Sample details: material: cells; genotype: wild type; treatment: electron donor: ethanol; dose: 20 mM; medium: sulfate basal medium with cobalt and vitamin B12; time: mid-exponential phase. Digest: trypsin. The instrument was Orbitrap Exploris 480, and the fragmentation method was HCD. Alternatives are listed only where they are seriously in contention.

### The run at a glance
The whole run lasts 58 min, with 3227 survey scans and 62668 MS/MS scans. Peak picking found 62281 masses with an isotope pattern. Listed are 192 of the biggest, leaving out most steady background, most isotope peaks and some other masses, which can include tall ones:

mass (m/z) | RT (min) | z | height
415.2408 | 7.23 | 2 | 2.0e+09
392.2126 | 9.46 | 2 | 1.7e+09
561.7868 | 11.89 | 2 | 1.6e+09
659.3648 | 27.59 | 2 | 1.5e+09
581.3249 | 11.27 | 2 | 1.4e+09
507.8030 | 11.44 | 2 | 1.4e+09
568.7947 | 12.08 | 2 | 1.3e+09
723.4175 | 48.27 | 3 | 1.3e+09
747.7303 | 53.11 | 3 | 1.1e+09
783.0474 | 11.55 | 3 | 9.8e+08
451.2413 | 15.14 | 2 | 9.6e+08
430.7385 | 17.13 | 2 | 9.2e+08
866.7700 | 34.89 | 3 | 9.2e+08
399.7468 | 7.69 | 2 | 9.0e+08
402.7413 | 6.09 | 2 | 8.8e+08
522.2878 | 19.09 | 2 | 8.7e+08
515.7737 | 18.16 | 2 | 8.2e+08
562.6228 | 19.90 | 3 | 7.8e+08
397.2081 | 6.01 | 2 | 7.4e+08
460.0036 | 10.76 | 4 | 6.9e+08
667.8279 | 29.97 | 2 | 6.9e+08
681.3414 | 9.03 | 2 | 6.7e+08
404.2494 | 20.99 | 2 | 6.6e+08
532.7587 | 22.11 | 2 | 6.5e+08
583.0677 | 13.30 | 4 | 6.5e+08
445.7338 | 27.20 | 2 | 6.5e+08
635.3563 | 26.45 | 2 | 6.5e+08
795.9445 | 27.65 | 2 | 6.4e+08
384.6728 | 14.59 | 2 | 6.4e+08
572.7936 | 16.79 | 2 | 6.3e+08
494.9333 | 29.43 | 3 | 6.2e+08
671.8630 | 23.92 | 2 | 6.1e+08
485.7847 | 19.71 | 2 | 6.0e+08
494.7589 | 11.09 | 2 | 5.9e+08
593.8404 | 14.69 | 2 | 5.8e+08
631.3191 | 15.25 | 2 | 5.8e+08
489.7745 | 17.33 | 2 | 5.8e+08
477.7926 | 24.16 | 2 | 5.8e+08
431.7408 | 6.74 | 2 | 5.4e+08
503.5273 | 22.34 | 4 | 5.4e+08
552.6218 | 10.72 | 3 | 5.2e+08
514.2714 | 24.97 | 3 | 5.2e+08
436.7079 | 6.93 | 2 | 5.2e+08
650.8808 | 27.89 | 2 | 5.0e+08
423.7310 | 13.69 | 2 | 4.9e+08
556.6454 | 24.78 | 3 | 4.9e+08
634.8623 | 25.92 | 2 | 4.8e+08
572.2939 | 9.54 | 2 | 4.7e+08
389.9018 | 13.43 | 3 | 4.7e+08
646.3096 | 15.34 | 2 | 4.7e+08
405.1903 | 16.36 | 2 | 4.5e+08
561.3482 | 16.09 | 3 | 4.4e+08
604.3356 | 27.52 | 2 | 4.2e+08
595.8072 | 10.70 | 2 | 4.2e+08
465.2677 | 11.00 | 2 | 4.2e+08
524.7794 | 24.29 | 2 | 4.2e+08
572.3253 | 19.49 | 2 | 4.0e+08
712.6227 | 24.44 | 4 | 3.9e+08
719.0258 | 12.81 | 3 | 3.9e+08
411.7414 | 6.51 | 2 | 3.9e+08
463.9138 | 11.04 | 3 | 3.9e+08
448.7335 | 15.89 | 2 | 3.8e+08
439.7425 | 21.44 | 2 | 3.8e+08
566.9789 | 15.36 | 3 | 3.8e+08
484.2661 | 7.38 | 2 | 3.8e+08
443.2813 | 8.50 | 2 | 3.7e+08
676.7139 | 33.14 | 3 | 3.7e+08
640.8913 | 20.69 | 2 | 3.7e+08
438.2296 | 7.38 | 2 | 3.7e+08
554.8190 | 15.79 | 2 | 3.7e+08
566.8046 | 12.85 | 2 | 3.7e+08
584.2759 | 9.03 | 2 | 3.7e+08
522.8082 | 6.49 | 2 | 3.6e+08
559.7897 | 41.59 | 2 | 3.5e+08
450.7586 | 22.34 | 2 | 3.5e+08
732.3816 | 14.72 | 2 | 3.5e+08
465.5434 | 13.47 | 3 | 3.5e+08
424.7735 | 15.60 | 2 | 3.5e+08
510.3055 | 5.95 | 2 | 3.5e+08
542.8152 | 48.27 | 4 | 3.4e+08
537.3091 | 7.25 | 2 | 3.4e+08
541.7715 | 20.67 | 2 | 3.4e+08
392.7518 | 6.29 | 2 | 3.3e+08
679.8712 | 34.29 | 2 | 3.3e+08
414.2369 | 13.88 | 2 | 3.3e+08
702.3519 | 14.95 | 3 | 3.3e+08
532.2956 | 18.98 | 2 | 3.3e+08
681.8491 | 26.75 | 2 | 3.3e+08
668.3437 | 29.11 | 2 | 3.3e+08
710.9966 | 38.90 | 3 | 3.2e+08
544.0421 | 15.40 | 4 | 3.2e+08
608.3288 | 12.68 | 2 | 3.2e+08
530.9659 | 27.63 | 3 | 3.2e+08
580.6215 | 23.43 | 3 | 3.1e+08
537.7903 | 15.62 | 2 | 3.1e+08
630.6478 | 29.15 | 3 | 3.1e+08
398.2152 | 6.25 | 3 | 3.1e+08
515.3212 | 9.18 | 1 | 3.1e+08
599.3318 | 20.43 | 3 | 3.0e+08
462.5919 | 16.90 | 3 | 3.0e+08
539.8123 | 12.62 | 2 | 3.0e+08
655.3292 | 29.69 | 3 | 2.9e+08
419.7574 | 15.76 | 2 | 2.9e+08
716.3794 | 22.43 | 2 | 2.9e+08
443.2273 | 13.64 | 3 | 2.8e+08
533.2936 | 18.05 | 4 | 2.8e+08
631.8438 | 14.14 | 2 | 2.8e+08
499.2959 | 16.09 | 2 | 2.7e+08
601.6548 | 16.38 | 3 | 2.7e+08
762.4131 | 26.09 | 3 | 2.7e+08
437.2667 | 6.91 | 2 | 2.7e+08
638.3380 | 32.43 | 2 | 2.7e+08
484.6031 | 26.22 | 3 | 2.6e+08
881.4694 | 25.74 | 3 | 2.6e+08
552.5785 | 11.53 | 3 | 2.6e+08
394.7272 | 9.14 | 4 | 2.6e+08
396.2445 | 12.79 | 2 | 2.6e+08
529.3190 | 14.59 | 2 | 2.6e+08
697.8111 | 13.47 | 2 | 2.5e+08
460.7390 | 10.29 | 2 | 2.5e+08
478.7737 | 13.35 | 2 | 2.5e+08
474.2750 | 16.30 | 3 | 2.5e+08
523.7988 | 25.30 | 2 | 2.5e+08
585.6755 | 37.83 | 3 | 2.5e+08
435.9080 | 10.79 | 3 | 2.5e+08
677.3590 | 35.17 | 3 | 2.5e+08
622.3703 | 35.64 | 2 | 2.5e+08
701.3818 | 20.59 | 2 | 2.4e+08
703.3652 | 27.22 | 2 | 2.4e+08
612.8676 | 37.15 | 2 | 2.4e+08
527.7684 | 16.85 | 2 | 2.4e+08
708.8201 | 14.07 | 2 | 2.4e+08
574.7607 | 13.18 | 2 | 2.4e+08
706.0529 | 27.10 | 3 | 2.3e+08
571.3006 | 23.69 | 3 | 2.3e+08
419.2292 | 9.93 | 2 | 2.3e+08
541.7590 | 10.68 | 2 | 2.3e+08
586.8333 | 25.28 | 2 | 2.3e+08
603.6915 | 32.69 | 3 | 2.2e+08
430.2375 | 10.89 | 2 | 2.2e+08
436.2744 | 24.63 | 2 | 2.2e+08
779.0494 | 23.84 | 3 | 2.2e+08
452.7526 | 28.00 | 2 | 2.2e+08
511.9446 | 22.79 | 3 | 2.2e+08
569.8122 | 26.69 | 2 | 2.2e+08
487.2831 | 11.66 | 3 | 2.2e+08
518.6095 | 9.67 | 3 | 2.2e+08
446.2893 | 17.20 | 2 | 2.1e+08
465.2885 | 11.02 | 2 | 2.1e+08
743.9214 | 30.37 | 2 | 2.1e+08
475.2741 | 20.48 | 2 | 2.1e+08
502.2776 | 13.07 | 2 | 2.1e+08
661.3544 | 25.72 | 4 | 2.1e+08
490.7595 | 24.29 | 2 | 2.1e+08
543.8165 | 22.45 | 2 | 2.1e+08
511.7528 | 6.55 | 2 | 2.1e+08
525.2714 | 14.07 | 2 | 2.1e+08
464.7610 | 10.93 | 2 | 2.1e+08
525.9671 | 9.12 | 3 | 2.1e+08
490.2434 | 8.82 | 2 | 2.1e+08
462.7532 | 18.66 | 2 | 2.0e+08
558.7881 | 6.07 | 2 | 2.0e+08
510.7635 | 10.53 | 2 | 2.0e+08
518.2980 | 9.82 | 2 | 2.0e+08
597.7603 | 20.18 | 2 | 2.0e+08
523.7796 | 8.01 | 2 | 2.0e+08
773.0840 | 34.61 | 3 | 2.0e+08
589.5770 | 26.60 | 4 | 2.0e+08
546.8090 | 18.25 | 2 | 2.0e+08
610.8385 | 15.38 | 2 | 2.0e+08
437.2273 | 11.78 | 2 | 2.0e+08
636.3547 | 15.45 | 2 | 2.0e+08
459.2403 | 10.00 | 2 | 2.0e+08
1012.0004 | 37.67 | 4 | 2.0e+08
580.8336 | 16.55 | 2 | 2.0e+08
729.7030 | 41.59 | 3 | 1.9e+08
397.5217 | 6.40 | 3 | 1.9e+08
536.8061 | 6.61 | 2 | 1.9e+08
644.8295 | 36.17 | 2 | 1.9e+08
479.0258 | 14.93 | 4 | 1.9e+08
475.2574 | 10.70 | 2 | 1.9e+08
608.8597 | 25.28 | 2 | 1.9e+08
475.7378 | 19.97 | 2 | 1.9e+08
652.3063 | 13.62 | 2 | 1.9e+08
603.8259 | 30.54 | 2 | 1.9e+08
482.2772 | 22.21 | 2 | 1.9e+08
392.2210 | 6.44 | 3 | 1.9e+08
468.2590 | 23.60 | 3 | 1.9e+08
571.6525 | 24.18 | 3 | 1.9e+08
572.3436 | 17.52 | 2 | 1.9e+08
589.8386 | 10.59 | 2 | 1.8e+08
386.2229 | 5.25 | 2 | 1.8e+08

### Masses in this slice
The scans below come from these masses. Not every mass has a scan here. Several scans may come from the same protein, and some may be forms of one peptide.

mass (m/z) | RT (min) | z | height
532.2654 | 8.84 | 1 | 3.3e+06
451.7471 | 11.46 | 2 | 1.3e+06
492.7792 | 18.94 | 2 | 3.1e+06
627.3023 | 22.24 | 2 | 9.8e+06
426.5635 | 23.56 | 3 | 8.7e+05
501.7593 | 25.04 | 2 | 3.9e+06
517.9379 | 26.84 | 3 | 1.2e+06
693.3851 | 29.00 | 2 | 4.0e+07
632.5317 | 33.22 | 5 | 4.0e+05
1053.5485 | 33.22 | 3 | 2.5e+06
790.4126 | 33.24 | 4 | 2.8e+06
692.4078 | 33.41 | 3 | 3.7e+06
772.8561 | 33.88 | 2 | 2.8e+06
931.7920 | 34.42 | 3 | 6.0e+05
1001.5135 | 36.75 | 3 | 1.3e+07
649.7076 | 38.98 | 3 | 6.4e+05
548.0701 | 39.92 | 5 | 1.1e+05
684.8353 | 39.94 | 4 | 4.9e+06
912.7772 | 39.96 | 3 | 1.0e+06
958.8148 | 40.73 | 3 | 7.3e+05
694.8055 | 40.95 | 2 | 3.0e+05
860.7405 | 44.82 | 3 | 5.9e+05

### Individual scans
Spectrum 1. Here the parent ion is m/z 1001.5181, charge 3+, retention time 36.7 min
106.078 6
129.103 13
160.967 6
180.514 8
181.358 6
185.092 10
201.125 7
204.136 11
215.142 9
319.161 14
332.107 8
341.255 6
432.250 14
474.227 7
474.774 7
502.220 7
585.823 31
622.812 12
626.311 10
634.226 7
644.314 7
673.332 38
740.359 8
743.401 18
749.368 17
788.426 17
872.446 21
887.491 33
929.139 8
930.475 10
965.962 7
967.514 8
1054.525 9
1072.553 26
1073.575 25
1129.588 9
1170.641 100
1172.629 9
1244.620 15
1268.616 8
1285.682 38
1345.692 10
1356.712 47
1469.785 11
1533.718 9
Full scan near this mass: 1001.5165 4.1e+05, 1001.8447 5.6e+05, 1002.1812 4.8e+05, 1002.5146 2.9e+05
First choice: KIASDEVESLGDTSTLADPSVVNELIDGK
Assignment confidence: very high
Runners-up: none found
From: Acetyl-coenzyme A synthetase (acs, A0A4P6HJB5, Solidesulfovibrio carbinolicus)
Interpreted peaks:
204.14: y2
319.16: y3
432.25: y4
788.43: y7
887.49: y8
1073.58: y10
1170.64: y11
585.82: y11++
1285.68: y12
1356.71: y13
1469.79: y14
644.31: b6
743.40: b7
872.45: b8
1072.55: b10
1129.59: b11
1244.62: b12
622.81: b12++
673.33: b13++
1533.72: b15
129.10: y1-H2O
1268.62: y12-NH3
626.31: b6-H2O
1054.53: b10-H2O
185.09: PS internal
201.13: SL internal
215.14: TL internal

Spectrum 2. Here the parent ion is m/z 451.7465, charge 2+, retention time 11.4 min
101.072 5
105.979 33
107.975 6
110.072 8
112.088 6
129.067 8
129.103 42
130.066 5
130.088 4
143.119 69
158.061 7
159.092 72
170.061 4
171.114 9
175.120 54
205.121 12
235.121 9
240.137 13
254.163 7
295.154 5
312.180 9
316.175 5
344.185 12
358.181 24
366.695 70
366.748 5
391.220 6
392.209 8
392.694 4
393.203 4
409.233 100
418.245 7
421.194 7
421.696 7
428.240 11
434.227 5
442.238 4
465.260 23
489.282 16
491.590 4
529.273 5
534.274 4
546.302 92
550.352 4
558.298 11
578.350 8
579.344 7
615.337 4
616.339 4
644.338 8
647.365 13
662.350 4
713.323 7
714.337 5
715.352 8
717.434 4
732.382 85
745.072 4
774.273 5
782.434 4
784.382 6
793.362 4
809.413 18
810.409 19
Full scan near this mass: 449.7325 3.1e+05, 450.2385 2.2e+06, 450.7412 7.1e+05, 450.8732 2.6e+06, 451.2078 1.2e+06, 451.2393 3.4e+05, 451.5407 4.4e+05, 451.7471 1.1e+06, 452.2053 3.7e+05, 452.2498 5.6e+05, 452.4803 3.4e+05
First choice: GIWGAKDR
Assignment confidence: moderate
Runners-up: none found
From: Acetyl-coenzyme A synthetase (acs, A0A4P6HJB5, Solidesulfovibrio carbinolicus), if the peptide is right
Interpreted peaks:
175.12: y1
418.25: y3
489.28: y4
546.30: y5
732.38: y6
366.70: y6++
171.11: b2
529.27: y5-NH3
715.35: y6-NH3
358.18: y6-NH3++
143.12: a2
101.07: GA-CO internal
129.07: GA internal
112.09: immonium R-NH3
159.09: immonium W

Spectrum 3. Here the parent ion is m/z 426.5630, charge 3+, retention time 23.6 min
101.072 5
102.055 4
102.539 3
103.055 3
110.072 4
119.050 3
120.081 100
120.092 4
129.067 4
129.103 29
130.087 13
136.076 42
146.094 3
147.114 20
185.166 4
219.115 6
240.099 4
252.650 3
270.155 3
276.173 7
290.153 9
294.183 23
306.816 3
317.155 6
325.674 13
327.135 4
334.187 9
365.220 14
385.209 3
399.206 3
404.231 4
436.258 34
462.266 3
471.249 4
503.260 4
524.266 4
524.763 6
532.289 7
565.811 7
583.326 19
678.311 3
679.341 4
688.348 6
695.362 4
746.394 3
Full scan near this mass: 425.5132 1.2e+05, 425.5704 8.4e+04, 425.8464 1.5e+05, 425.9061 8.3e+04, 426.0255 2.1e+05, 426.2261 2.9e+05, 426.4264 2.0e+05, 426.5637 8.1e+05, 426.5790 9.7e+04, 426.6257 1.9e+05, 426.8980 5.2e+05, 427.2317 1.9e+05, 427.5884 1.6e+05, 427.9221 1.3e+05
First choice: FKQQYFAAFK
Assignment confidence: very high
Runners-up: none found
From: Acetyl-coenzyme A synthetase (acs, A0A4P6HJB5, Solidesulfovibrio carbinolicus)
Interpreted peaks:
147.11: y1
294.18: y2
365.22: y3
436.26: y4
583.33: y5
746.39: y6
565.81: y9++
276.17: b2
404.23: b3
532.29: b4
695.36: b5
129.10: y1-H2O
130.09: y1-NH3
219.12: FA internal
290.15: FAA internal
101.07: immonium Q
120.08: immonium F
136.08: immonium Y

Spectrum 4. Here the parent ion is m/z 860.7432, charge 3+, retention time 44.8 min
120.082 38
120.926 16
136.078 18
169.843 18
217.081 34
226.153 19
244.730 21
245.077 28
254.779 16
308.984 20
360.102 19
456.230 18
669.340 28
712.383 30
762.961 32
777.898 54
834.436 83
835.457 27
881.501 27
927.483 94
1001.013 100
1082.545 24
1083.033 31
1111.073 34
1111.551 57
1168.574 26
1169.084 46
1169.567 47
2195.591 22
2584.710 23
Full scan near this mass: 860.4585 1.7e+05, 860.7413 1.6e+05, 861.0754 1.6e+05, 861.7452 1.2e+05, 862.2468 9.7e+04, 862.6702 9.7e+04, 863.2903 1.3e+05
First choice: DEDGYFWIMGRVDDVINVSGHR
Assignment confidence: very high
Runners-up: none found
From: Acetyl-coenzyme A synthetase (acs, A0A4P6HJB5, Solidesulfovibrio carbinolicus)
Interpreted peaks:
456.23: y4
669.34: y6
881.50: y8
1111.55: y10
712.38: y13++
777.90: y14++
834.44: y15++
927.48: y16++
1001.01: y17++
1082.55: y18++
1111.07: y19++
1168.57: y20++
245.08: b2
360.10: b3
217.08: a2
120.08: immonium F
136.08: immonium Y
1169.08: y20++ M+1

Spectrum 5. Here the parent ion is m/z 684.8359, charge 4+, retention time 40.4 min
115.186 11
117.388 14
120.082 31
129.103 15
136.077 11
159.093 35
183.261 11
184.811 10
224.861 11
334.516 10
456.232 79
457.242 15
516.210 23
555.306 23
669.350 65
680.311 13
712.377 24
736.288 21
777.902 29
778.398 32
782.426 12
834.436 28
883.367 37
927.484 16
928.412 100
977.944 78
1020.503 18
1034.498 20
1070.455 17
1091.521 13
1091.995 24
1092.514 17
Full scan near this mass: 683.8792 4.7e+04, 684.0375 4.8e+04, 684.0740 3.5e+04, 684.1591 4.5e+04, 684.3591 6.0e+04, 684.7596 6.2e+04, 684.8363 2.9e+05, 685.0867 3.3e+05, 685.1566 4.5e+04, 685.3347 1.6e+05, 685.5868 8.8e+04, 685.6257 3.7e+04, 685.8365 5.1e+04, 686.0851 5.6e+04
Compared with scan 4, the neutral mass is about 156.11 Da heavier. The peaks in common include scan 4's y4, y6, y13++, y14++, y15++ and y16++. Moved by the same mass: scan 4's b3 to 516.21 (b4 here).
First choice: RDEDGYFWIMGRVDDVINVSGHR
Assignment confidence: very high
Runners-up: none found
From: Acetyl-coenzyme A synthetase (acs, A0A4P6HJB5, Solidesulfovibrio carbinolicus)
Interpreted peaks:
456.23: y4
555.31: y5
669.35: y6
782.43: y7
712.38: y13++
777.90: y14++
834.44: y15++
927.48: y16++
516.21: b4
736.29: b6
883.37: b7
928.41: b15++
977.94: b16++
1034.50: b17++
1091.52: b18++
120.08: immonium F
136.08: immonium Y
159.09: immonium W
778.40: y14++ M+1

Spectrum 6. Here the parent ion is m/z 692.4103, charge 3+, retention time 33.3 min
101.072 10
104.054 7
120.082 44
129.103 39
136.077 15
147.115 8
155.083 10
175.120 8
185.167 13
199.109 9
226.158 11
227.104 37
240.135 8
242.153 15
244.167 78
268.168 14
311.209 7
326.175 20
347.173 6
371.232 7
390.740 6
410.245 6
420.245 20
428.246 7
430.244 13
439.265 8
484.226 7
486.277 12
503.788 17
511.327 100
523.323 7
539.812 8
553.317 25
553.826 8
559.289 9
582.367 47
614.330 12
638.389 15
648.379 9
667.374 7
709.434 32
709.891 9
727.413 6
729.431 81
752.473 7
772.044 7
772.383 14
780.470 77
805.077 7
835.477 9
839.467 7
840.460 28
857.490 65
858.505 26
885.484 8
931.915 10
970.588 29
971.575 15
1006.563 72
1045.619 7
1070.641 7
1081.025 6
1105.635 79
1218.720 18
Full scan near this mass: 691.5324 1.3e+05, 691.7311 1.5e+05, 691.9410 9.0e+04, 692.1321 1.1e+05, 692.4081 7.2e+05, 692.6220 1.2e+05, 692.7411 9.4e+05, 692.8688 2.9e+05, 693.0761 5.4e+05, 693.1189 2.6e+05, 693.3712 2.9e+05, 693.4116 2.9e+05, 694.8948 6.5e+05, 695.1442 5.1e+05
First choice: KEIGPIAAPEVIQFAPGLPK
Assignment confidence: high
Runners-up: none found
From: Acetyl-coenzyme A synthetase (acs, A0A4P6HJB5, Solidesulfovibrio carbinolicus)
Interpreted peaks:
147.12: y1
244.17: y2
511.33: y5
582.37: y6
729.43: y7
857.49: y8
970.59: y9
648.38: y12++
371.23: b3
638.39: b6
709.43: b7
780.47: b8
390.74: b8++
439.27: b9++
1006.56: b10
503.79: b10++
1105.64: b11
553.32: b11++
1218.72: b12
129.10: y1-H2O
226.16: y2-H2O
840.46: y8-NH3
240.14: b2-H2O
410.25: b4-H2O
752.47: a8
155.08: GP internal
199.11: PE-CO internal
227.10: PE internal
242.15: IQ internal
268.17: IGP internal
326.18: PEV internal
347.17: QFA internal
101.07: immonium Q
120.08: immonium F

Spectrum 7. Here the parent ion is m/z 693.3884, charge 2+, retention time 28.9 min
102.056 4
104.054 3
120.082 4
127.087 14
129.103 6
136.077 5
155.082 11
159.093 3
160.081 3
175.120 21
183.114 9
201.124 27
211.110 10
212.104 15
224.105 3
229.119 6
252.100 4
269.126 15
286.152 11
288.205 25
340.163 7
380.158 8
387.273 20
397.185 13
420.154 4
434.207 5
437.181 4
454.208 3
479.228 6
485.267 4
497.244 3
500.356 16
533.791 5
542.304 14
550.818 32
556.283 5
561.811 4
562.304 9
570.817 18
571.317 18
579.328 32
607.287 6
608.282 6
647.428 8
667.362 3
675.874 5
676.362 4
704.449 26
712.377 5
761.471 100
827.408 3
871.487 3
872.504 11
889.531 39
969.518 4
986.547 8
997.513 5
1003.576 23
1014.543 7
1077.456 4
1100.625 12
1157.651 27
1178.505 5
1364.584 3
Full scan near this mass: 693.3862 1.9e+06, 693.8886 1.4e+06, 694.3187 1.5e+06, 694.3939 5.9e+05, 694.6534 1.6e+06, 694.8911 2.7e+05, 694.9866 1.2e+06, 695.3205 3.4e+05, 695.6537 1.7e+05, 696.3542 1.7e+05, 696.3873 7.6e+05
First choice: EVGPNQGGFLVIR
Assignment confidence: very high
Runners-up: none found
From: Acetyl-coenzyme A synthetase (acs, A0A4P6HJB5, Solidesulfovibrio carbinolicus)
Interpreted peaks:
175.12: y1
288.21: y2
387.27: y3
500.36: y4
647.43: y5
704.45: y6
761.47: y7
889.53: y8
1003.58: y9
1100.63: y10
550.82: y10++
1157.65: y11
579.33: y11++
229.12: b2
872.50: y8-NH3
986.55: y9-NH3
542.30: y10-NH3++
570.82: y11-NH3++
211.11: b2-H2O
479.23: b5-H2O
607.29: b6-H2O
102.06: a1
201.12: a2
127.09: GP-CO internal
155.08: GP internal
212.10: PN internal
269.13: GPN internal
340.16: PNQ internal
397.19: GPNQ internal
454.21: PNQGG internal
120.08: immonium F
571.32: y11-NH3++ M+1

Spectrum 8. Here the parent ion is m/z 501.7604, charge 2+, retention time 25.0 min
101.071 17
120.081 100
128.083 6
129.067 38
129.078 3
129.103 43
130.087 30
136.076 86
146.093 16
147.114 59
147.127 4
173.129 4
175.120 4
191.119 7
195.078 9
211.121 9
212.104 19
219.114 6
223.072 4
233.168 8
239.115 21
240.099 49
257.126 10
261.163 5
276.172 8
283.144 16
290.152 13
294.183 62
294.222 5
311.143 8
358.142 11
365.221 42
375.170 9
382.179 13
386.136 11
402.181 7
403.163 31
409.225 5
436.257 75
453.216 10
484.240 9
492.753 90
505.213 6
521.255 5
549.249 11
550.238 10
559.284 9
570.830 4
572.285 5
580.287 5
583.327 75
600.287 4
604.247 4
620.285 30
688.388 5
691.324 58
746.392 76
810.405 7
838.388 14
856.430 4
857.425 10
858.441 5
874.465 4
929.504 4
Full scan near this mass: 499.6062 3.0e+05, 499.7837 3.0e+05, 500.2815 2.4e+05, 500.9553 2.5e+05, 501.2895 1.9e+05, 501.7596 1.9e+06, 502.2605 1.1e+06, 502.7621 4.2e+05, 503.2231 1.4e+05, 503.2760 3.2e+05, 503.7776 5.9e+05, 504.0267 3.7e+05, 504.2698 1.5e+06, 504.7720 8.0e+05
Relative to scan 3, the neutral mass is about 275.16 Da lighter. Recurring here: scan 3's y1, y2, y3, y4, y5 and y6. Shifted by that mass: scan 3's b4 to 257.13 (b2 here).
First choice: QQYFAAFK
Assignment confidence: very high
Runners-up: none found
From: Acetyl-coenzyme A synthetase (acs, A0A4P6HJB5, Solidesulfovibrio carbinolicus)
Interpreted peaks:
147.11: y1
294.18: y2
365.22: y3
436.26: y4
583.33: y5
746.39: y6
257.13: b2
129.10: y1-H2O
130.09: y1-NH3
276.17: y2-H2O
857.43: y7-NH3
239.12: b2-H2O
240.10: b2-NH3
402.18: b3-H2O
403.16: b3-NH3
549.25: b4-H2O
550.24: b4-NH3
620.29: b5-H2O
691.32: b6-H2O
838.39: b7-H2O
101.07: a1
492.75: parent-H2O++
191.12: FA-CO internal
219.11: FA internal
283.14: YF-CO internal
290.15: FAA internal
311.14: YF internal
382.18: YFA internal
453.22: YFAA internal
120.08: immonium F
136.08: immonium Y

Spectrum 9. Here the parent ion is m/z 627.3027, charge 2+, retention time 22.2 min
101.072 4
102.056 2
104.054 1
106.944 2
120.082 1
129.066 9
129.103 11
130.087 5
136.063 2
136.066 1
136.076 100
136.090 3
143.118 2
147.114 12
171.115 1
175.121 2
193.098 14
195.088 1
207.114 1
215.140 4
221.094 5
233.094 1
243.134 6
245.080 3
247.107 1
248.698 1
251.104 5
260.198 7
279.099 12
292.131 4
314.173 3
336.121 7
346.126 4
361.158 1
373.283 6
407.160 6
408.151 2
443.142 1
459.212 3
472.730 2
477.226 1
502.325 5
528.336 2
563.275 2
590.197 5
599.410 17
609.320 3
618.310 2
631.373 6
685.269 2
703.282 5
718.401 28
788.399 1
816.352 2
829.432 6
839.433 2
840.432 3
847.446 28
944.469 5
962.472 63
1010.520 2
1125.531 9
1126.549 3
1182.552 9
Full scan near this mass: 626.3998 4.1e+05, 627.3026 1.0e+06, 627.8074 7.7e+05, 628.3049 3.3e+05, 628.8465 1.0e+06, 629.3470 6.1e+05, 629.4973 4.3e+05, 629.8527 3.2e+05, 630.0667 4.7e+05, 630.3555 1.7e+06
First choice: AGYDESEELLK
Assignment confidence: very high
Runners-up: none found
From: Acetyl-coenzyme A synthetase (acs, A0A4P6HJB5, Solidesulfovibrio carbinolicus)
Interpreted peaks:
147.11: y1
260.20: y2
373.28: y3
502.33: y4
631.37: y5
718.40: y6
847.45: y7
962.47: y8
1125.53: y9
563.28: y9++
1182.55: y10
129.07: b2
292.13: b3
407.16: b4
129.10: y1-H2O
130.09: y1-NH3
829.43: y7-H2O
944.47: y8-H2O
472.73: y8-H2O++
101.07: a2
193.10: GY-CO internal
215.14: EL-CO internal
221.09: GY internal
243.13: EL internal
245.08: DE internal
251.10: YD-CO internal
279.10: YD internal
336.12: GYD internal
346.13: ESE internal
459.21: SEEL internal
102.06: immonium E
136.08: immonium Y

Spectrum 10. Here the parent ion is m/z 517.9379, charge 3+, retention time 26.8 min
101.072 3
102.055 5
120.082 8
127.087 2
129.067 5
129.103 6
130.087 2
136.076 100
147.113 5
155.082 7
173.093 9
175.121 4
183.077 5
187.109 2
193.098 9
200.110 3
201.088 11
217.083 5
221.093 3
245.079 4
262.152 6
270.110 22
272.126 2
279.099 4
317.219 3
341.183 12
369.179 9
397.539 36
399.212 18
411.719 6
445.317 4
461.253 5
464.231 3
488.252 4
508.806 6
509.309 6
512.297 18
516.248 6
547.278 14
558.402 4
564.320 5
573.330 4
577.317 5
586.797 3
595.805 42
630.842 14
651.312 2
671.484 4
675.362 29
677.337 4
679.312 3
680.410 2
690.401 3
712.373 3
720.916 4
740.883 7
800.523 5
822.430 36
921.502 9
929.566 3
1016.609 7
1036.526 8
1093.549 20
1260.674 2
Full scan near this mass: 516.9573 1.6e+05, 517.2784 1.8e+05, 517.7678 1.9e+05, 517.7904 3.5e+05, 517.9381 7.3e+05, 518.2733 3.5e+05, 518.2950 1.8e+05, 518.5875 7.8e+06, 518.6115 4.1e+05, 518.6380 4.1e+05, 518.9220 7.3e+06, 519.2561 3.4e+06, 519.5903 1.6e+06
Against scan 9, the neutral mass is about 298.20 Da heavier. Shared peaks include scan 9's b2 and y1. Shifted by that mass: scan 9's y2 to 558.40 (y5 here), y3 to 671.48 (y6 here), y4 to 800.52 (y7 here), y5 to 929.57 (y8 here), y6 to 1016.61 (y9 here).
First choice: AGYDESEELLKGLK
Assignment confidence: very high
Runners-up: none found
From: Acetyl-coenzyme A synthetase (acs, A0A4P6HJB5, Solidesulfovibrio carbinolicus)
Interpreted peaks:
147.11: y1
317.22: y3
445.32: y4
558.40: y5
671.48: y6
800.52: y7
929.57: y8
1016.61: y9
508.81: y9++
573.33: y10++
1260.67: y11
630.84: y11++
712.37: y12++
740.88: y13++
129.07: b2
129.10: y1-H2O
130.09: y1-NH3
564.32: y10-H2O++
101.07: a2
102.06: immonium E
136.08: immonium Y
509.31: y9++ M+1

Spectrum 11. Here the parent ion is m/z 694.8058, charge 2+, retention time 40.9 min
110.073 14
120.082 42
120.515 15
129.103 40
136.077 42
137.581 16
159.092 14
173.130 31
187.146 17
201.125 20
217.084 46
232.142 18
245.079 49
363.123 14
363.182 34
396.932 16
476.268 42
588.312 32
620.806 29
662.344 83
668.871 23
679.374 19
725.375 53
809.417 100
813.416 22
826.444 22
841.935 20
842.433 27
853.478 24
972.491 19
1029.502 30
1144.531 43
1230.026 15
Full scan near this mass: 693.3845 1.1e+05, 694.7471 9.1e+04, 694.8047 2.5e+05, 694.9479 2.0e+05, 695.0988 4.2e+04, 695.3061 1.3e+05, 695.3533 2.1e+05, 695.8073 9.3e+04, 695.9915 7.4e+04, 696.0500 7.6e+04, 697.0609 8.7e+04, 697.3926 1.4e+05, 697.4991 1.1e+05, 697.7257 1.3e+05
First choice: DEDGYFWIMGR
Assignment confidence: very high
Runners-up: none found
From: Acetyl-coenzyme A synthetase (acs, A0A4P6HJB5, Solidesulfovibrio carbinolicus)
Interpreted peaks:
232.14: y2
363.18: y3
476.27: y4
662.34: y5
809.42: y6
1029.50: y8
1144.53: y9
245.08: b2
217.08: a2
120.08: immonium F
136.08: immonium Y
159.09: immonium W

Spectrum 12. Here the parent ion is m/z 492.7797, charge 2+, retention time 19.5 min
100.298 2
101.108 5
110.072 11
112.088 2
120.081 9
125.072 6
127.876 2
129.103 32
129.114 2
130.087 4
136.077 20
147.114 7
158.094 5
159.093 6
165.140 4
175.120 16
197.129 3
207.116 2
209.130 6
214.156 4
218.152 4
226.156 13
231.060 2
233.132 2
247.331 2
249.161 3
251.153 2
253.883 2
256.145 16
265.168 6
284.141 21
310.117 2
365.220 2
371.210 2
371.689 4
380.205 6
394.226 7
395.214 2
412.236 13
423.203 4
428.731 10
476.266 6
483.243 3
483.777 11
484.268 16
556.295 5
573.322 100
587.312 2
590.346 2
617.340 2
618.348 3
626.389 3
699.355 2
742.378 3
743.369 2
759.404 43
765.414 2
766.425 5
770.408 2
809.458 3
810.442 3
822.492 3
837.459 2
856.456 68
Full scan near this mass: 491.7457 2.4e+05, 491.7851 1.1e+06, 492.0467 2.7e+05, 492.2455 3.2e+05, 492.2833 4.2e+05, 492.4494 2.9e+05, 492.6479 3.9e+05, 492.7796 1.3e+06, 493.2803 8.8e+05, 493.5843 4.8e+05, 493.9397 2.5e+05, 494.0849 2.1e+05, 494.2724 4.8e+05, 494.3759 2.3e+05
First choice: KPWPGMLR
Assignment confidence: very high
Runners-up: none found
From: Acetyl-coenzyme A synthetase (acs, A0A4P6HJB5, Solidesulfovibrio carbinolicus)
Interpreted peaks:
175.12: y1
476.27: y4
573.32: y5
759.40: y6
380.21: y6++
856.46: y7
428.73: y7++
226.16: b2
412.24: b3
810.44: b7
158.09: y1-NH3
556.30: y5-NH3
742.38: y6-NH3
371.69: y6-NH3++
209.13: b2-NH3
394.23: b3-H2O
395.21: b3-NH3
101.11: a1
483.78: parent-H2O++
484.27: parent-NH3++
256.15: PW-CO internal
284.14: PW internal
112.09: immonium R-NH3
129.11: immonium R
159.09: immonium W

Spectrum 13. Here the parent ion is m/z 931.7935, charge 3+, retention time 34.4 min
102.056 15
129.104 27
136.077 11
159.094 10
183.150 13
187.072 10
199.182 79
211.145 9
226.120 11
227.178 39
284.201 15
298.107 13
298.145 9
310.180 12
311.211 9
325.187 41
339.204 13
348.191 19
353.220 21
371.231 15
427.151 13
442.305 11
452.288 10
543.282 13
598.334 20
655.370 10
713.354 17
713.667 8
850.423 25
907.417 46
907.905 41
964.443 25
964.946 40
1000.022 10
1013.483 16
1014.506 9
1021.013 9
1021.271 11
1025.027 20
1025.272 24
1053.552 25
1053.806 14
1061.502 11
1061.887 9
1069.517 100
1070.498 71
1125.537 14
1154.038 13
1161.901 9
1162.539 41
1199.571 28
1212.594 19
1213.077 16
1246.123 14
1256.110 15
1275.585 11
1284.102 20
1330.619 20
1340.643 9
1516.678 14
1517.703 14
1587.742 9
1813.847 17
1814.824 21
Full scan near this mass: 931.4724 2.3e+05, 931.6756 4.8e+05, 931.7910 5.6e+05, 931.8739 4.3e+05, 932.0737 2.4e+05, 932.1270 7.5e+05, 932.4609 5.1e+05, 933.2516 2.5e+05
First choice: ILGSVGEPINPEAWMWYHDHIGGSK
Assignment confidence: very high
Runners-up: none found
From: Acetyl-coenzyme A synthetase (acs, A0A4P6HJB5, Solidesulfovibrio carbinolicus)
Interpreted peaks:
348.19: y4
598.33: y6
713.35: y7
850.42: y8
1013.48: y9
1199.57: y10
1330.62: y11
1516.68: y12
1587.74: y13
1813.85: y15
907.42: y15++
964.44: y16++
1069.52: y18++
1162.54: y20++
1284.10: y23++
1340.64: y24++
227.18: b2
284.20: b3
371.23: b4
129.10: y1-H2O
1125.54: y19-NH3++
1154.04: y20-NH3++
1275.59: y23-NH3++
353.22: b4-H2O
452.29: b5-H2O
199.18: a2
183.15: PI-CO internal
187.07: GE internal
211.15: PI internal
102.06: immonium E
136.08: immonium Y
159.09: immonium W
964.95: y16++ M+1

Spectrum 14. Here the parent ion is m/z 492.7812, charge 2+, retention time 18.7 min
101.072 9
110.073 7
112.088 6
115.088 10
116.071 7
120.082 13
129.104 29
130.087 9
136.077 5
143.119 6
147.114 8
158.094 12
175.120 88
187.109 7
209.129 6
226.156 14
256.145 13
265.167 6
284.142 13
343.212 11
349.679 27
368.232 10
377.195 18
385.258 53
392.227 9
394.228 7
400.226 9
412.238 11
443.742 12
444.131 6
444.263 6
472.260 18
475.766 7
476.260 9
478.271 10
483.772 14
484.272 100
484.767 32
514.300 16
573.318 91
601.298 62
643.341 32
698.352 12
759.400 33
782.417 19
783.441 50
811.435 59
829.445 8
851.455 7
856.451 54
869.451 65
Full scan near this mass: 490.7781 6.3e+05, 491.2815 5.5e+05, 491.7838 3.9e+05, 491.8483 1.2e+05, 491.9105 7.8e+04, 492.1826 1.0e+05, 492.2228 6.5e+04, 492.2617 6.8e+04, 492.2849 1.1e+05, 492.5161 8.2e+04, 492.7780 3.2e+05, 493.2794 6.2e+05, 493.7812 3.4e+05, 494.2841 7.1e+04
Same precursor as scan 12. The peaks in common include that scan's b2, b3, y1, y4, y5, y6 and y7.
First choice: KPWPGMLR
Assignment confidence: very high
Runners-up: none found
From: Acetyl-coenzyme A synthetase (acs, A0A4P6HJB5, Solidesulfovibrio carbinolicus)
Interpreted peaks:
175.12: y1
476.26: y4
573.32: y5
759.40: y6
856.45: y7
226.16: b2
412.24: b3
158.09: y1-NH3
209.13: b2-NH3
394.23: b3-H2O
483.77: parent-H2O++
484.27: parent-NH3++
112.09: immonium R-NH3

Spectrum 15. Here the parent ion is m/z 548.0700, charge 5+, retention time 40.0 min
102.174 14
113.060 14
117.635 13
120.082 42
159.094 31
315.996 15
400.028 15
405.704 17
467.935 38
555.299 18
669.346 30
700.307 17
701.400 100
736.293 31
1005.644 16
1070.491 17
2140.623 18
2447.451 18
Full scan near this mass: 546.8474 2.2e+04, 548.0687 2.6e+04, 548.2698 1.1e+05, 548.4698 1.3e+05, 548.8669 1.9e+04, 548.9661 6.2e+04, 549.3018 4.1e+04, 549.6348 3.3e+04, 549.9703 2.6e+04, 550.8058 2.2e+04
The same neutral mass as scan 5, in a different charge state and at about the same time. The peaks in common include scan 5's b6, y5 and y6.
First choice: RDEDGYFWIMGRVDDVINVSGHR
Assignment confidence: low
Runners-up: none found
From: Acetyl-coenzyme A synthetase (acs, A0A4P6HJB5, Solidesulfovibrio carbinolicus), if the peptide is right
Interpreted peaks:
555.30: y5
669.35: y6
736.29: b6
120.08: immonium F
159.09: immonium W

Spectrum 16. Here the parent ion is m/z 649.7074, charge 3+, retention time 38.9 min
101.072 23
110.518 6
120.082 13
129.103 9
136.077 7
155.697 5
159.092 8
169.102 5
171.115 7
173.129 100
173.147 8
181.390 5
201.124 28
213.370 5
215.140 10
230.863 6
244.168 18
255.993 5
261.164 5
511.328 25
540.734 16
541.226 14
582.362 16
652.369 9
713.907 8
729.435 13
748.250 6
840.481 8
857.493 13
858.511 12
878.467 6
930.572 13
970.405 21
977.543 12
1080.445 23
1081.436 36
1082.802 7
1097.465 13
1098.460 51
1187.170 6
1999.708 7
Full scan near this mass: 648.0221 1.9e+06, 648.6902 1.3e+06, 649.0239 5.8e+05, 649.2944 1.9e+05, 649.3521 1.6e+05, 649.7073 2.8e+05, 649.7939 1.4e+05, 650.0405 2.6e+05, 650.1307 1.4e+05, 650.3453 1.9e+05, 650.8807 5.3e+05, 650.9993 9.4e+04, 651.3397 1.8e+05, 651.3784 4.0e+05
Against scan 6, this peptide measures about 128.11 Da lighter. The peaks in common include that scan's y2, y5, y6, y7 and y8. Moved by the same mass: scan 6's b8 to 652.37 (b7 here), b10 to 878.47 (b9 here), b11 to 977.54 (b10 here).
First choice: EIGPIAAPEVIQFAPGLPK
Assignment confidence: high
Runners-up: none found
From: Acetyl-coenzyme A synthetase (acs, A0A4P6HJB5, Solidesulfovibrio carbinolicus)
Interpreted peaks:
244.17: y2
511.33: y5
582.36: y6
729.44: y7
857.49: y8
652.37: b7
878.47: b9
977.54: b10
129.10: y1-H2O
215.14: a2
101.07: immonium Q
120.08: immonium F

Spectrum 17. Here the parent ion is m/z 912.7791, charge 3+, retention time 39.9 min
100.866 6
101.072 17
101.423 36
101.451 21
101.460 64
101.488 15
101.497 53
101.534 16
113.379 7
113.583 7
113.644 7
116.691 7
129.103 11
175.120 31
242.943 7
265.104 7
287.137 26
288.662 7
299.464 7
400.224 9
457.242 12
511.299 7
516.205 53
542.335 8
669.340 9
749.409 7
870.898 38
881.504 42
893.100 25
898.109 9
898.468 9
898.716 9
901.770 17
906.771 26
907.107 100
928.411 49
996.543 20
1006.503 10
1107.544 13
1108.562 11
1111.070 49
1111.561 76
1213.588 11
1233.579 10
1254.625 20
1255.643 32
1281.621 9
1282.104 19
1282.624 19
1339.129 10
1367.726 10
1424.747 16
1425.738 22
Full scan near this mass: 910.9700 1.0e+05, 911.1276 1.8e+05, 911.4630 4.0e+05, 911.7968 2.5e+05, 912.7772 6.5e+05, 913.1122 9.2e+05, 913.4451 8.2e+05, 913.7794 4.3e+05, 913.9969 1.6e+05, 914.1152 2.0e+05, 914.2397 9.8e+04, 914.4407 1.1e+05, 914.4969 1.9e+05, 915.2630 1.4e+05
The same neutral mass as scan 5, in a different charge state and at about the same time. The peaks in common include scan 5's b4, b15++ and y6.
First choice: RDEDGYFWIMGRVDDVINVSGHR
Assignment confidence: high
Runners-up: none found
From: Acetyl-coenzyme A synthetase (acs, A0A4P6HJB5, Solidesulfovibrio carbinolicus)
Interpreted peaks:
175.12: y1
669.34: y6
881.50: y8
996.54: y9
1111.56: y10
1111.07: y19++
516.21: b4
870.90: b14++
928.41: b15++
1281.62: b22++
1282.10: y22-NH3++
906.77: parent-H2O+++
907.11: parent-NH3+++

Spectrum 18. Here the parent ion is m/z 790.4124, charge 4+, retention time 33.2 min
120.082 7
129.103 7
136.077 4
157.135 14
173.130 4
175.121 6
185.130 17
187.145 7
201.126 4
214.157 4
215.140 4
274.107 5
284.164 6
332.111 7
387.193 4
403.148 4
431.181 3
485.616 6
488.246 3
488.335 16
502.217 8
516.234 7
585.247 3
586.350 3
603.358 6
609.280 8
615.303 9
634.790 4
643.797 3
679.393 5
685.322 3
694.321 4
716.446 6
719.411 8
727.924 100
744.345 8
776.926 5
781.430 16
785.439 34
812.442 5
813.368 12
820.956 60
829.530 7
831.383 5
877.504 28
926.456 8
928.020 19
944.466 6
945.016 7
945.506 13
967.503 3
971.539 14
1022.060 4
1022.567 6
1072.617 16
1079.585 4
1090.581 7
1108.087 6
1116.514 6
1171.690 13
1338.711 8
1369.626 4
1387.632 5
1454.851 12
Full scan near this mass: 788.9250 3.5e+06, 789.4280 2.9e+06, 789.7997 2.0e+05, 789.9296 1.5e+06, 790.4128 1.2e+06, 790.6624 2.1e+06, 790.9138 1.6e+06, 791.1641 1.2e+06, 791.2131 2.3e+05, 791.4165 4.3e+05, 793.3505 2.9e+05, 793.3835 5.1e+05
First choice: IASDEVESLGDTSTLADPSVVNELIDGKKR
Assignment confidence: very high
Runners-up: none found
From: Acetyl-coenzyme A synthetase (acs, A0A4P6HJB5, Solidesulfovibrio carbinolicus)
Interpreted peaks:
175.12: y1
488.34: y4
603.36: y5
716.45: y6
829.53: y7
1072.62: y9
1171.69: y10
586.35: y10++
679.39: y12++
1454.85: y13
727.92: y13++
485.62: y13+++
785.44: y14++
820.96: y15++
877.50: y16++
928.02: y17++
971.54: y18++
1022.06: y19++
1079.59: y20++
1108.09: y21++
185.13: b2
387.19: b4
516.23: b5
615.30: b6
744.35: b7
831.38: b8
944.47: b9
1116.51: b11
719.41: y13-NH3++
776.93: y14-NH3++
812.44: y15-NH3++
813.37: b8-H2O
926.46: b9-H2O
1387.63: b14-H2O
157.14: a2
173.13: SL-CO internal
187.15: TL-CO internal
201.13: SL internal
215.14: TL internal
274.11: ASD internal
284.16: PSV internal
332.11: SDE internal
403.15: ASDE internal
431.18: SDEV internal
1022.57: y19++ M+1

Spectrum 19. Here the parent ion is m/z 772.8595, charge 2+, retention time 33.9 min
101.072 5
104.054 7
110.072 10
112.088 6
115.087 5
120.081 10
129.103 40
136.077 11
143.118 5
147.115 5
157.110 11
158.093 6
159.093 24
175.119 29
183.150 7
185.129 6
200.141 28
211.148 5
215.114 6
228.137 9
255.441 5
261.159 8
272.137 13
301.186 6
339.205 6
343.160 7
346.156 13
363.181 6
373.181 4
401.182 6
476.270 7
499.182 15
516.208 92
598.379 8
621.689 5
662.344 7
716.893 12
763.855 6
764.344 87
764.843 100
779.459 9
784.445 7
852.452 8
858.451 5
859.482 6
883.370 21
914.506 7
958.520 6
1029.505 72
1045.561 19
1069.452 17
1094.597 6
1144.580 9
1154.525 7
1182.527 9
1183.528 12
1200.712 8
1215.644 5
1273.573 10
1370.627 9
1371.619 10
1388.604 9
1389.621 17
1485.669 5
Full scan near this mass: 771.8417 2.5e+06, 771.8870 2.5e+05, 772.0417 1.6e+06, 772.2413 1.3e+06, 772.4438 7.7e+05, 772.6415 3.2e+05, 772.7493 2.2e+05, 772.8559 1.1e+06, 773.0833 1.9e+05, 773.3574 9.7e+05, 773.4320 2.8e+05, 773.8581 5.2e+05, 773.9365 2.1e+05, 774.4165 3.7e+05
Against scan 11, this peptide measures about 156.11 Da heavier. Shared peaks include scan 11's y3, y4, y5 and y8. Shifted by that mass: that scan's b2 to 401.18 (b3 here).
First choice: RDEDGYFWIMGR
Assignment confidence: very high
Runners-up: none found
From: Acetyl-coenzyme A synthetase (acs, A0A4P6HJB5, Solidesulfovibrio carbinolicus)
Interpreted peaks:
175.12: y1
363.18: y3
476.27: y4
662.34: y5
1029.51: y8
1273.57: y10
1388.60: y11
272.14: b2
401.18: b3
516.21: b4
883.37: b7
1069.45: b8
1182.53: b9
157.11: y1-H2O
158.09: y1-NH3
215.11: y2-NH3
346.16: y3-NH3
499.18: b4-NH3
373.18: a3
763.86: parent-H2O++
764.34: parent-NH3++
104.05: immonium M
112.09: immonium R-NH3
120.08: immonium F
136.08: immonium Y
159.09: immonium W
764.84: parent-NH3++ M+1
1183.53: b9 M+1

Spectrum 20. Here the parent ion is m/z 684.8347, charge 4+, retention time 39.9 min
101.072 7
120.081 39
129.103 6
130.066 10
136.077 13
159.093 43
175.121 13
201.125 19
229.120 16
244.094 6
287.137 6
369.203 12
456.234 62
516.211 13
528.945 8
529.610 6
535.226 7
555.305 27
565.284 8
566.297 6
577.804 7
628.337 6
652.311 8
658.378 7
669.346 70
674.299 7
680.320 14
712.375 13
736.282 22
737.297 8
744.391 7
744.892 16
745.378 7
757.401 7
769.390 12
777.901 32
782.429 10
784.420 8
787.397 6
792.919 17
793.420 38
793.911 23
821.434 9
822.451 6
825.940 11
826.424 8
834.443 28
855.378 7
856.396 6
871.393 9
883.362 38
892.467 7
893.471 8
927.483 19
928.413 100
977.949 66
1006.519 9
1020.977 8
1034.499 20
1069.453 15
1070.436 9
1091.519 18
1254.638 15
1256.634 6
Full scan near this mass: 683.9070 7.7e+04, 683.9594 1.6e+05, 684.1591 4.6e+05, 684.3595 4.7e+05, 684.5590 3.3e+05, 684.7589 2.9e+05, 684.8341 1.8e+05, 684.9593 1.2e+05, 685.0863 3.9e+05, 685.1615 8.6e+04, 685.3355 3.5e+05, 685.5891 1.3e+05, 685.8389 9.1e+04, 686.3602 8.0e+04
The same precursor as scan 5. Recurring here: scan 5's y4, y5, y6, y7, y13++, y14++, y15++ and y16++.
First choice: RDEDGYFWIMGRVDDVINVSGHR
Assignment confidence: very high
Runners-up: none found
From: Acetyl-coenzyme A synthetase (acs, A0A4P6HJB5, Solidesulfovibrio carbinolicus)
Interpreted peaks:
175.12: y1
369.20: y3
456.23: y4
555.31: y5
669.35: y6
782.43: y7
712.38: y13++
777.90: y14++
834.44: y15++
927.48: y16++
516.21: b4
883.36: b7
1069.45: b8
535.23: b8++
928.41: b15++
977.95: b16++
1034.50: b17++
1091.52: b18++
652.31: y6-NH3
769.39: y14-NH3++
825.94: y15-NH3++
680.32: parent-H2O++++
120.08: immonium F
136.08: immonium Y
159.09: immonium W

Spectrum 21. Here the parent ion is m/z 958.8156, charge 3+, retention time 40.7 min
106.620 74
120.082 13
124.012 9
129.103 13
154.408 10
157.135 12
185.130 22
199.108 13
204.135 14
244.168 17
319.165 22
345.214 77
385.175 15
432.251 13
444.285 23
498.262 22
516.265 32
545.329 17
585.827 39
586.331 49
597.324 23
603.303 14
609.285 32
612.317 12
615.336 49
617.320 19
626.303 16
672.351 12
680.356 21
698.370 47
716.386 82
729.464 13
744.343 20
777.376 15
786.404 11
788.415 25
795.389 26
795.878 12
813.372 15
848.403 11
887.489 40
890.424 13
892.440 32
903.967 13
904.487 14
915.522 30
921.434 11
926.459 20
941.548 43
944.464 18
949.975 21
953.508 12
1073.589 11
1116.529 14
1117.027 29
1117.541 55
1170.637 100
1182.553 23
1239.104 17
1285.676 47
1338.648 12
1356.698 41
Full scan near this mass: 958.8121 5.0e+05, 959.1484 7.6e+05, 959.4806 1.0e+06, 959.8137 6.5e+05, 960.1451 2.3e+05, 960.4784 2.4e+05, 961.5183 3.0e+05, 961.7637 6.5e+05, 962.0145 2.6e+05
Relative to scan 1, the neutral mass is about 128.11 Da lighter. The peaks in common include that scan's y4, y7, y8, y10, y11, y11++, y12 and y13. Moved by the same mass: scan 1's b8 to 744.34 (b7 here), b10 to 944.46 (b9 here), b12 to 1116.53 (b11 here).
First choice: IASDEVESLGDTSTLADPSVVNELIDGK
Assignment confidence: high
Runners-up: none found
From: Acetyl-coenzyme A synthetase (acs, A0A4P6HJB5, Solidesulfovibrio carbinolicus)
Interpreted peaks:
204.14: y2
319.17: y3
432.25: y4
545.33: y5
788.42: y7
887.49: y8
1073.59: y10
1170.64: y11
585.83: y11++
1285.68: y12
1356.70: y13
185.13: b2
744.34: b7
944.46: b9
1116.53: b11
129.10: y1-H2O
813.37: b8-H2O
926.46: b9-H2O
157.14: a2
244.17: a3
586.33: y11++ M+1

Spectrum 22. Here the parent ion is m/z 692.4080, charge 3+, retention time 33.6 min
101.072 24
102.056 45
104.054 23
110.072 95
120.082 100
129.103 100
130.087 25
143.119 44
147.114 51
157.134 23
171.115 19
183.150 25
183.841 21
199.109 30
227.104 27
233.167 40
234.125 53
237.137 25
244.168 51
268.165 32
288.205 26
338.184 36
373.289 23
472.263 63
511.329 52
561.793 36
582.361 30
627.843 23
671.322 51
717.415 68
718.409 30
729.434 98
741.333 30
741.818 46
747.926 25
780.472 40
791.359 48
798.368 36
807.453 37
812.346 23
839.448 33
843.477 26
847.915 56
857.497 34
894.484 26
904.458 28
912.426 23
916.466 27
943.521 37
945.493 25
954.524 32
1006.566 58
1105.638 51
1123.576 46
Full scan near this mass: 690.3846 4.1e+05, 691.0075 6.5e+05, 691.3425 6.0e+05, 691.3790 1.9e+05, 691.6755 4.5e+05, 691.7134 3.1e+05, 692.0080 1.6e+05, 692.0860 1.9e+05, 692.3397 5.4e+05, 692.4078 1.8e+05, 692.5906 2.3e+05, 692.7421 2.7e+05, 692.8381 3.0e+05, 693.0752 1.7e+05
The same precursor as scan 6 and at about the same time. Recurring here: that scan's b10, b11, y1, y2, y5, y6, y7 and y8.
First choice: KEIGPIAAPEVIQFAPGLPK
Assignment confidence: high
Runners-up: none found
From: Acetyl-coenzyme A synthetase (acs, A0A4P6HJB5, Solidesulfovibrio carbinolicus)
Interpreted peaks:
147.11: y1
244.17: y2
511.33: y5
582.36: y6
729.43: y7
857.50: y8
780.47: b8
1006.57: b10
1105.64: b11
129.10: y1-H2O
130.09: y1-NH3
101.07: immonium Q
102.06: immonium E
120.08: immonium F

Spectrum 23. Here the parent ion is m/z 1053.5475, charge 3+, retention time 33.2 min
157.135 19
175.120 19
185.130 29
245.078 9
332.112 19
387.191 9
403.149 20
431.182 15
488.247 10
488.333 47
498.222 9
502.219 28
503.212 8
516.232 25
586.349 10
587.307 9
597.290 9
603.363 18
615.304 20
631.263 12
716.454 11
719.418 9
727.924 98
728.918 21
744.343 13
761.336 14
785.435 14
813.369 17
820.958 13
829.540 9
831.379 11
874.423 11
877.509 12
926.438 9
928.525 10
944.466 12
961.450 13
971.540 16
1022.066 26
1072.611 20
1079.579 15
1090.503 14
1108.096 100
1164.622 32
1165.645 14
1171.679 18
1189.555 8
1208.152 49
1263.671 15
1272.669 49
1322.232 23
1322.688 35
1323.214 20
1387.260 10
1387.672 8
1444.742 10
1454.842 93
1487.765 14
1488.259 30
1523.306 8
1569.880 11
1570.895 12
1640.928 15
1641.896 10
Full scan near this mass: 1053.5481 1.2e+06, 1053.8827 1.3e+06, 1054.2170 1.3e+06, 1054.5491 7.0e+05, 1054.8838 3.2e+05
The same neutral mass as scan 18, at another charge and at about the same time. The peaks in common include scan 18's y13++, y14++, y15++, y16++, y18++, y19++, y20++ and y21++.
First choice: IASDEVESLGDTSTLADPSVVNELIDGKKR
Assignment confidence: very high
Runners-up: none found
From: Acetyl-coenzyme A synthetase (acs, A0A4P6HJB5, Solidesulfovibrio carbinolicus)
Interpreted peaks:
175.12: y1
488.33: y4
603.36: y5
716.45: y6
829.54: y7
1072.61: y9
1171.68: y10
586.35: y10++
1454.84: y13
727.92: y13++
1569.88: y14
785.44: y14++
1640.93: y15
820.96: y15++
877.51: y16++
971.54: y18++
1022.07: y19++
1079.58: y20++
1108.10: y21++
1164.62: y22++
1208.15: y23++
1272.67: y24++
1487.77: y28++
185.13: b2
387.19: b4
516.23: b5
615.30: b6
744.34: b7
831.38: b8
944.47: b9
719.42: y13-NH3++
1263.67: y24-H2O++
498.22: b5-H2O
597.29: b6-H2O
813.37: b8-H2O
157.14: a2
587.31: a6
245.08: DE internal
332.11: SDE internal
403.15: ASDE internal
431.18: SDEV internal
1488.26: y28++ M+1
1570.90: y14 M+1

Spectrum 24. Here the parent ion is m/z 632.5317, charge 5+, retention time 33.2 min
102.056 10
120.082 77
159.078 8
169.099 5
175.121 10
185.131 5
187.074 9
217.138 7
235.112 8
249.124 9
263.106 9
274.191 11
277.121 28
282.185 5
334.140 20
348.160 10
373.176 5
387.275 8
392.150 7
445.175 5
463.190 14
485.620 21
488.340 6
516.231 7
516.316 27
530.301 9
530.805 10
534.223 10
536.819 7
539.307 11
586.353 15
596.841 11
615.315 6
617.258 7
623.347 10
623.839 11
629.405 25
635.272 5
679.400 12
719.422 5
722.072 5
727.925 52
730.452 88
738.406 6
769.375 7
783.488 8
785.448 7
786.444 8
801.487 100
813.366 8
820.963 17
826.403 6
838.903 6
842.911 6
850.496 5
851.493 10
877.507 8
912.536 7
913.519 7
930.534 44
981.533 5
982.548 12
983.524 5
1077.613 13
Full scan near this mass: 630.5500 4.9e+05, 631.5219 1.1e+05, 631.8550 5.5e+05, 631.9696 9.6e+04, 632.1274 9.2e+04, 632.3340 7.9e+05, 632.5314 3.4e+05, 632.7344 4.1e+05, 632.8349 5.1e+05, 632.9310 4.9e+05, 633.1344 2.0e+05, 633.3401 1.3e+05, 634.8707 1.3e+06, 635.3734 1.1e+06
The same neutral mass as scan 23, in a different charge state and at about the same time. The peaks in common include scan 23's b6, y1, y4, y10++, y13++, y14++, y15++ and y16++.
First choice: IASDEVESLGDTSTLADPSVVNELIDGKKR
Assignment confidence: high
Runners-up: none found
From: Acetyl-coenzyme A synthetase (acs, A0A4P6HJB5, Solidesulfovibrio carbinolicus)
Interpreted peaks:
175.12: y1
488.34: y4
536.82: y9++
586.35: y10++
679.40: y12++
727.93: y13++
485.62: y13+++
785.45: y14++
820.96: y15++
877.51: y16++
185.13: b2
516.23: b5
615.32: b6
719.42: y13-NH3++
813.37: b8-H2O
102.06: immonium E

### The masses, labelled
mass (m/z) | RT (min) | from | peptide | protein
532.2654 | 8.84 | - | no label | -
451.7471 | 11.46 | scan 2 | GIWGAKDR (uncertain) | acs, if the peptide is right
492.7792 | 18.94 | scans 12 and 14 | KPWPGMLR | acs
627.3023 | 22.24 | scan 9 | AGYDESEELLK | acs
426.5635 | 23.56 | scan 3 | FKQQYFAAFK | acs
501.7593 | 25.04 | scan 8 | QQYFAAFK | acs
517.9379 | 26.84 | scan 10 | AGYDESEELLKGLK | acs
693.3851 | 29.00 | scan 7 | EVGPNQGGFLVIR | acs
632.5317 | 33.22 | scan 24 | IASDEVESLGDTSTLADPSVVNELIDGKKR | acs
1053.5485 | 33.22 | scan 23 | IASDEVESLGDTSTLADPSVVNELIDGKKR | acs
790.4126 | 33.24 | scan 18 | IASDEVESLGDTSTLADPSVVNELIDGKKR | acs
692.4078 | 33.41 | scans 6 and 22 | KEIGPIAAPEVIQFAPGLPK | acs
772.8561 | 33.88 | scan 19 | RDEDGYFWIMGR | acs
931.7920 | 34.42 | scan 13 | ILGSVGEPINPEAWMWYHDHIGGSK | acs
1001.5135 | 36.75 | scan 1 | KIASDEVESLGDTSTLADPSVVNELIDGK | acs
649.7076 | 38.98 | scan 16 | EIGPIAAPEVIQFAPGLPK | acs
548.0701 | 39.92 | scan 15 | RDEDGYFWIMGRVDDVINVSGHR (uncertain) | acs, if the peptide is right
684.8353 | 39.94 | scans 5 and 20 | RDEDGYFWIMGRVDDVINVSGHR | acs
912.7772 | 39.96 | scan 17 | RDEDGYFWIMGRVDDVINVSGHR | acs
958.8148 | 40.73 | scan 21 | IASDEVESLGDTSTLADPSVVNELIDGK | acs
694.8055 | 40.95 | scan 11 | DEDGYFWIMGR | acs
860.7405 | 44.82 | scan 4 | DEDGYFWIMGRVDDVINVSGHR | acs

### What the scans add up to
- Scans 1, 3, 4, 5, 6, 7, 8, 9, 10, 11, 12, 13, 14, 16, 17, 18, 19, 20, 21, 22, 23 and 24: 16 peptides of Acetyl-coenzyme A synthetase (acs, A0A4P6HJB5, Solidesulfovibrio carbinolicus). These scans cover residues 392-416, 465-485, 494-503, 514-536, 577-590, 595-614 and 627-657 of its 661 residues. Scans 2 and 15 may belong here too.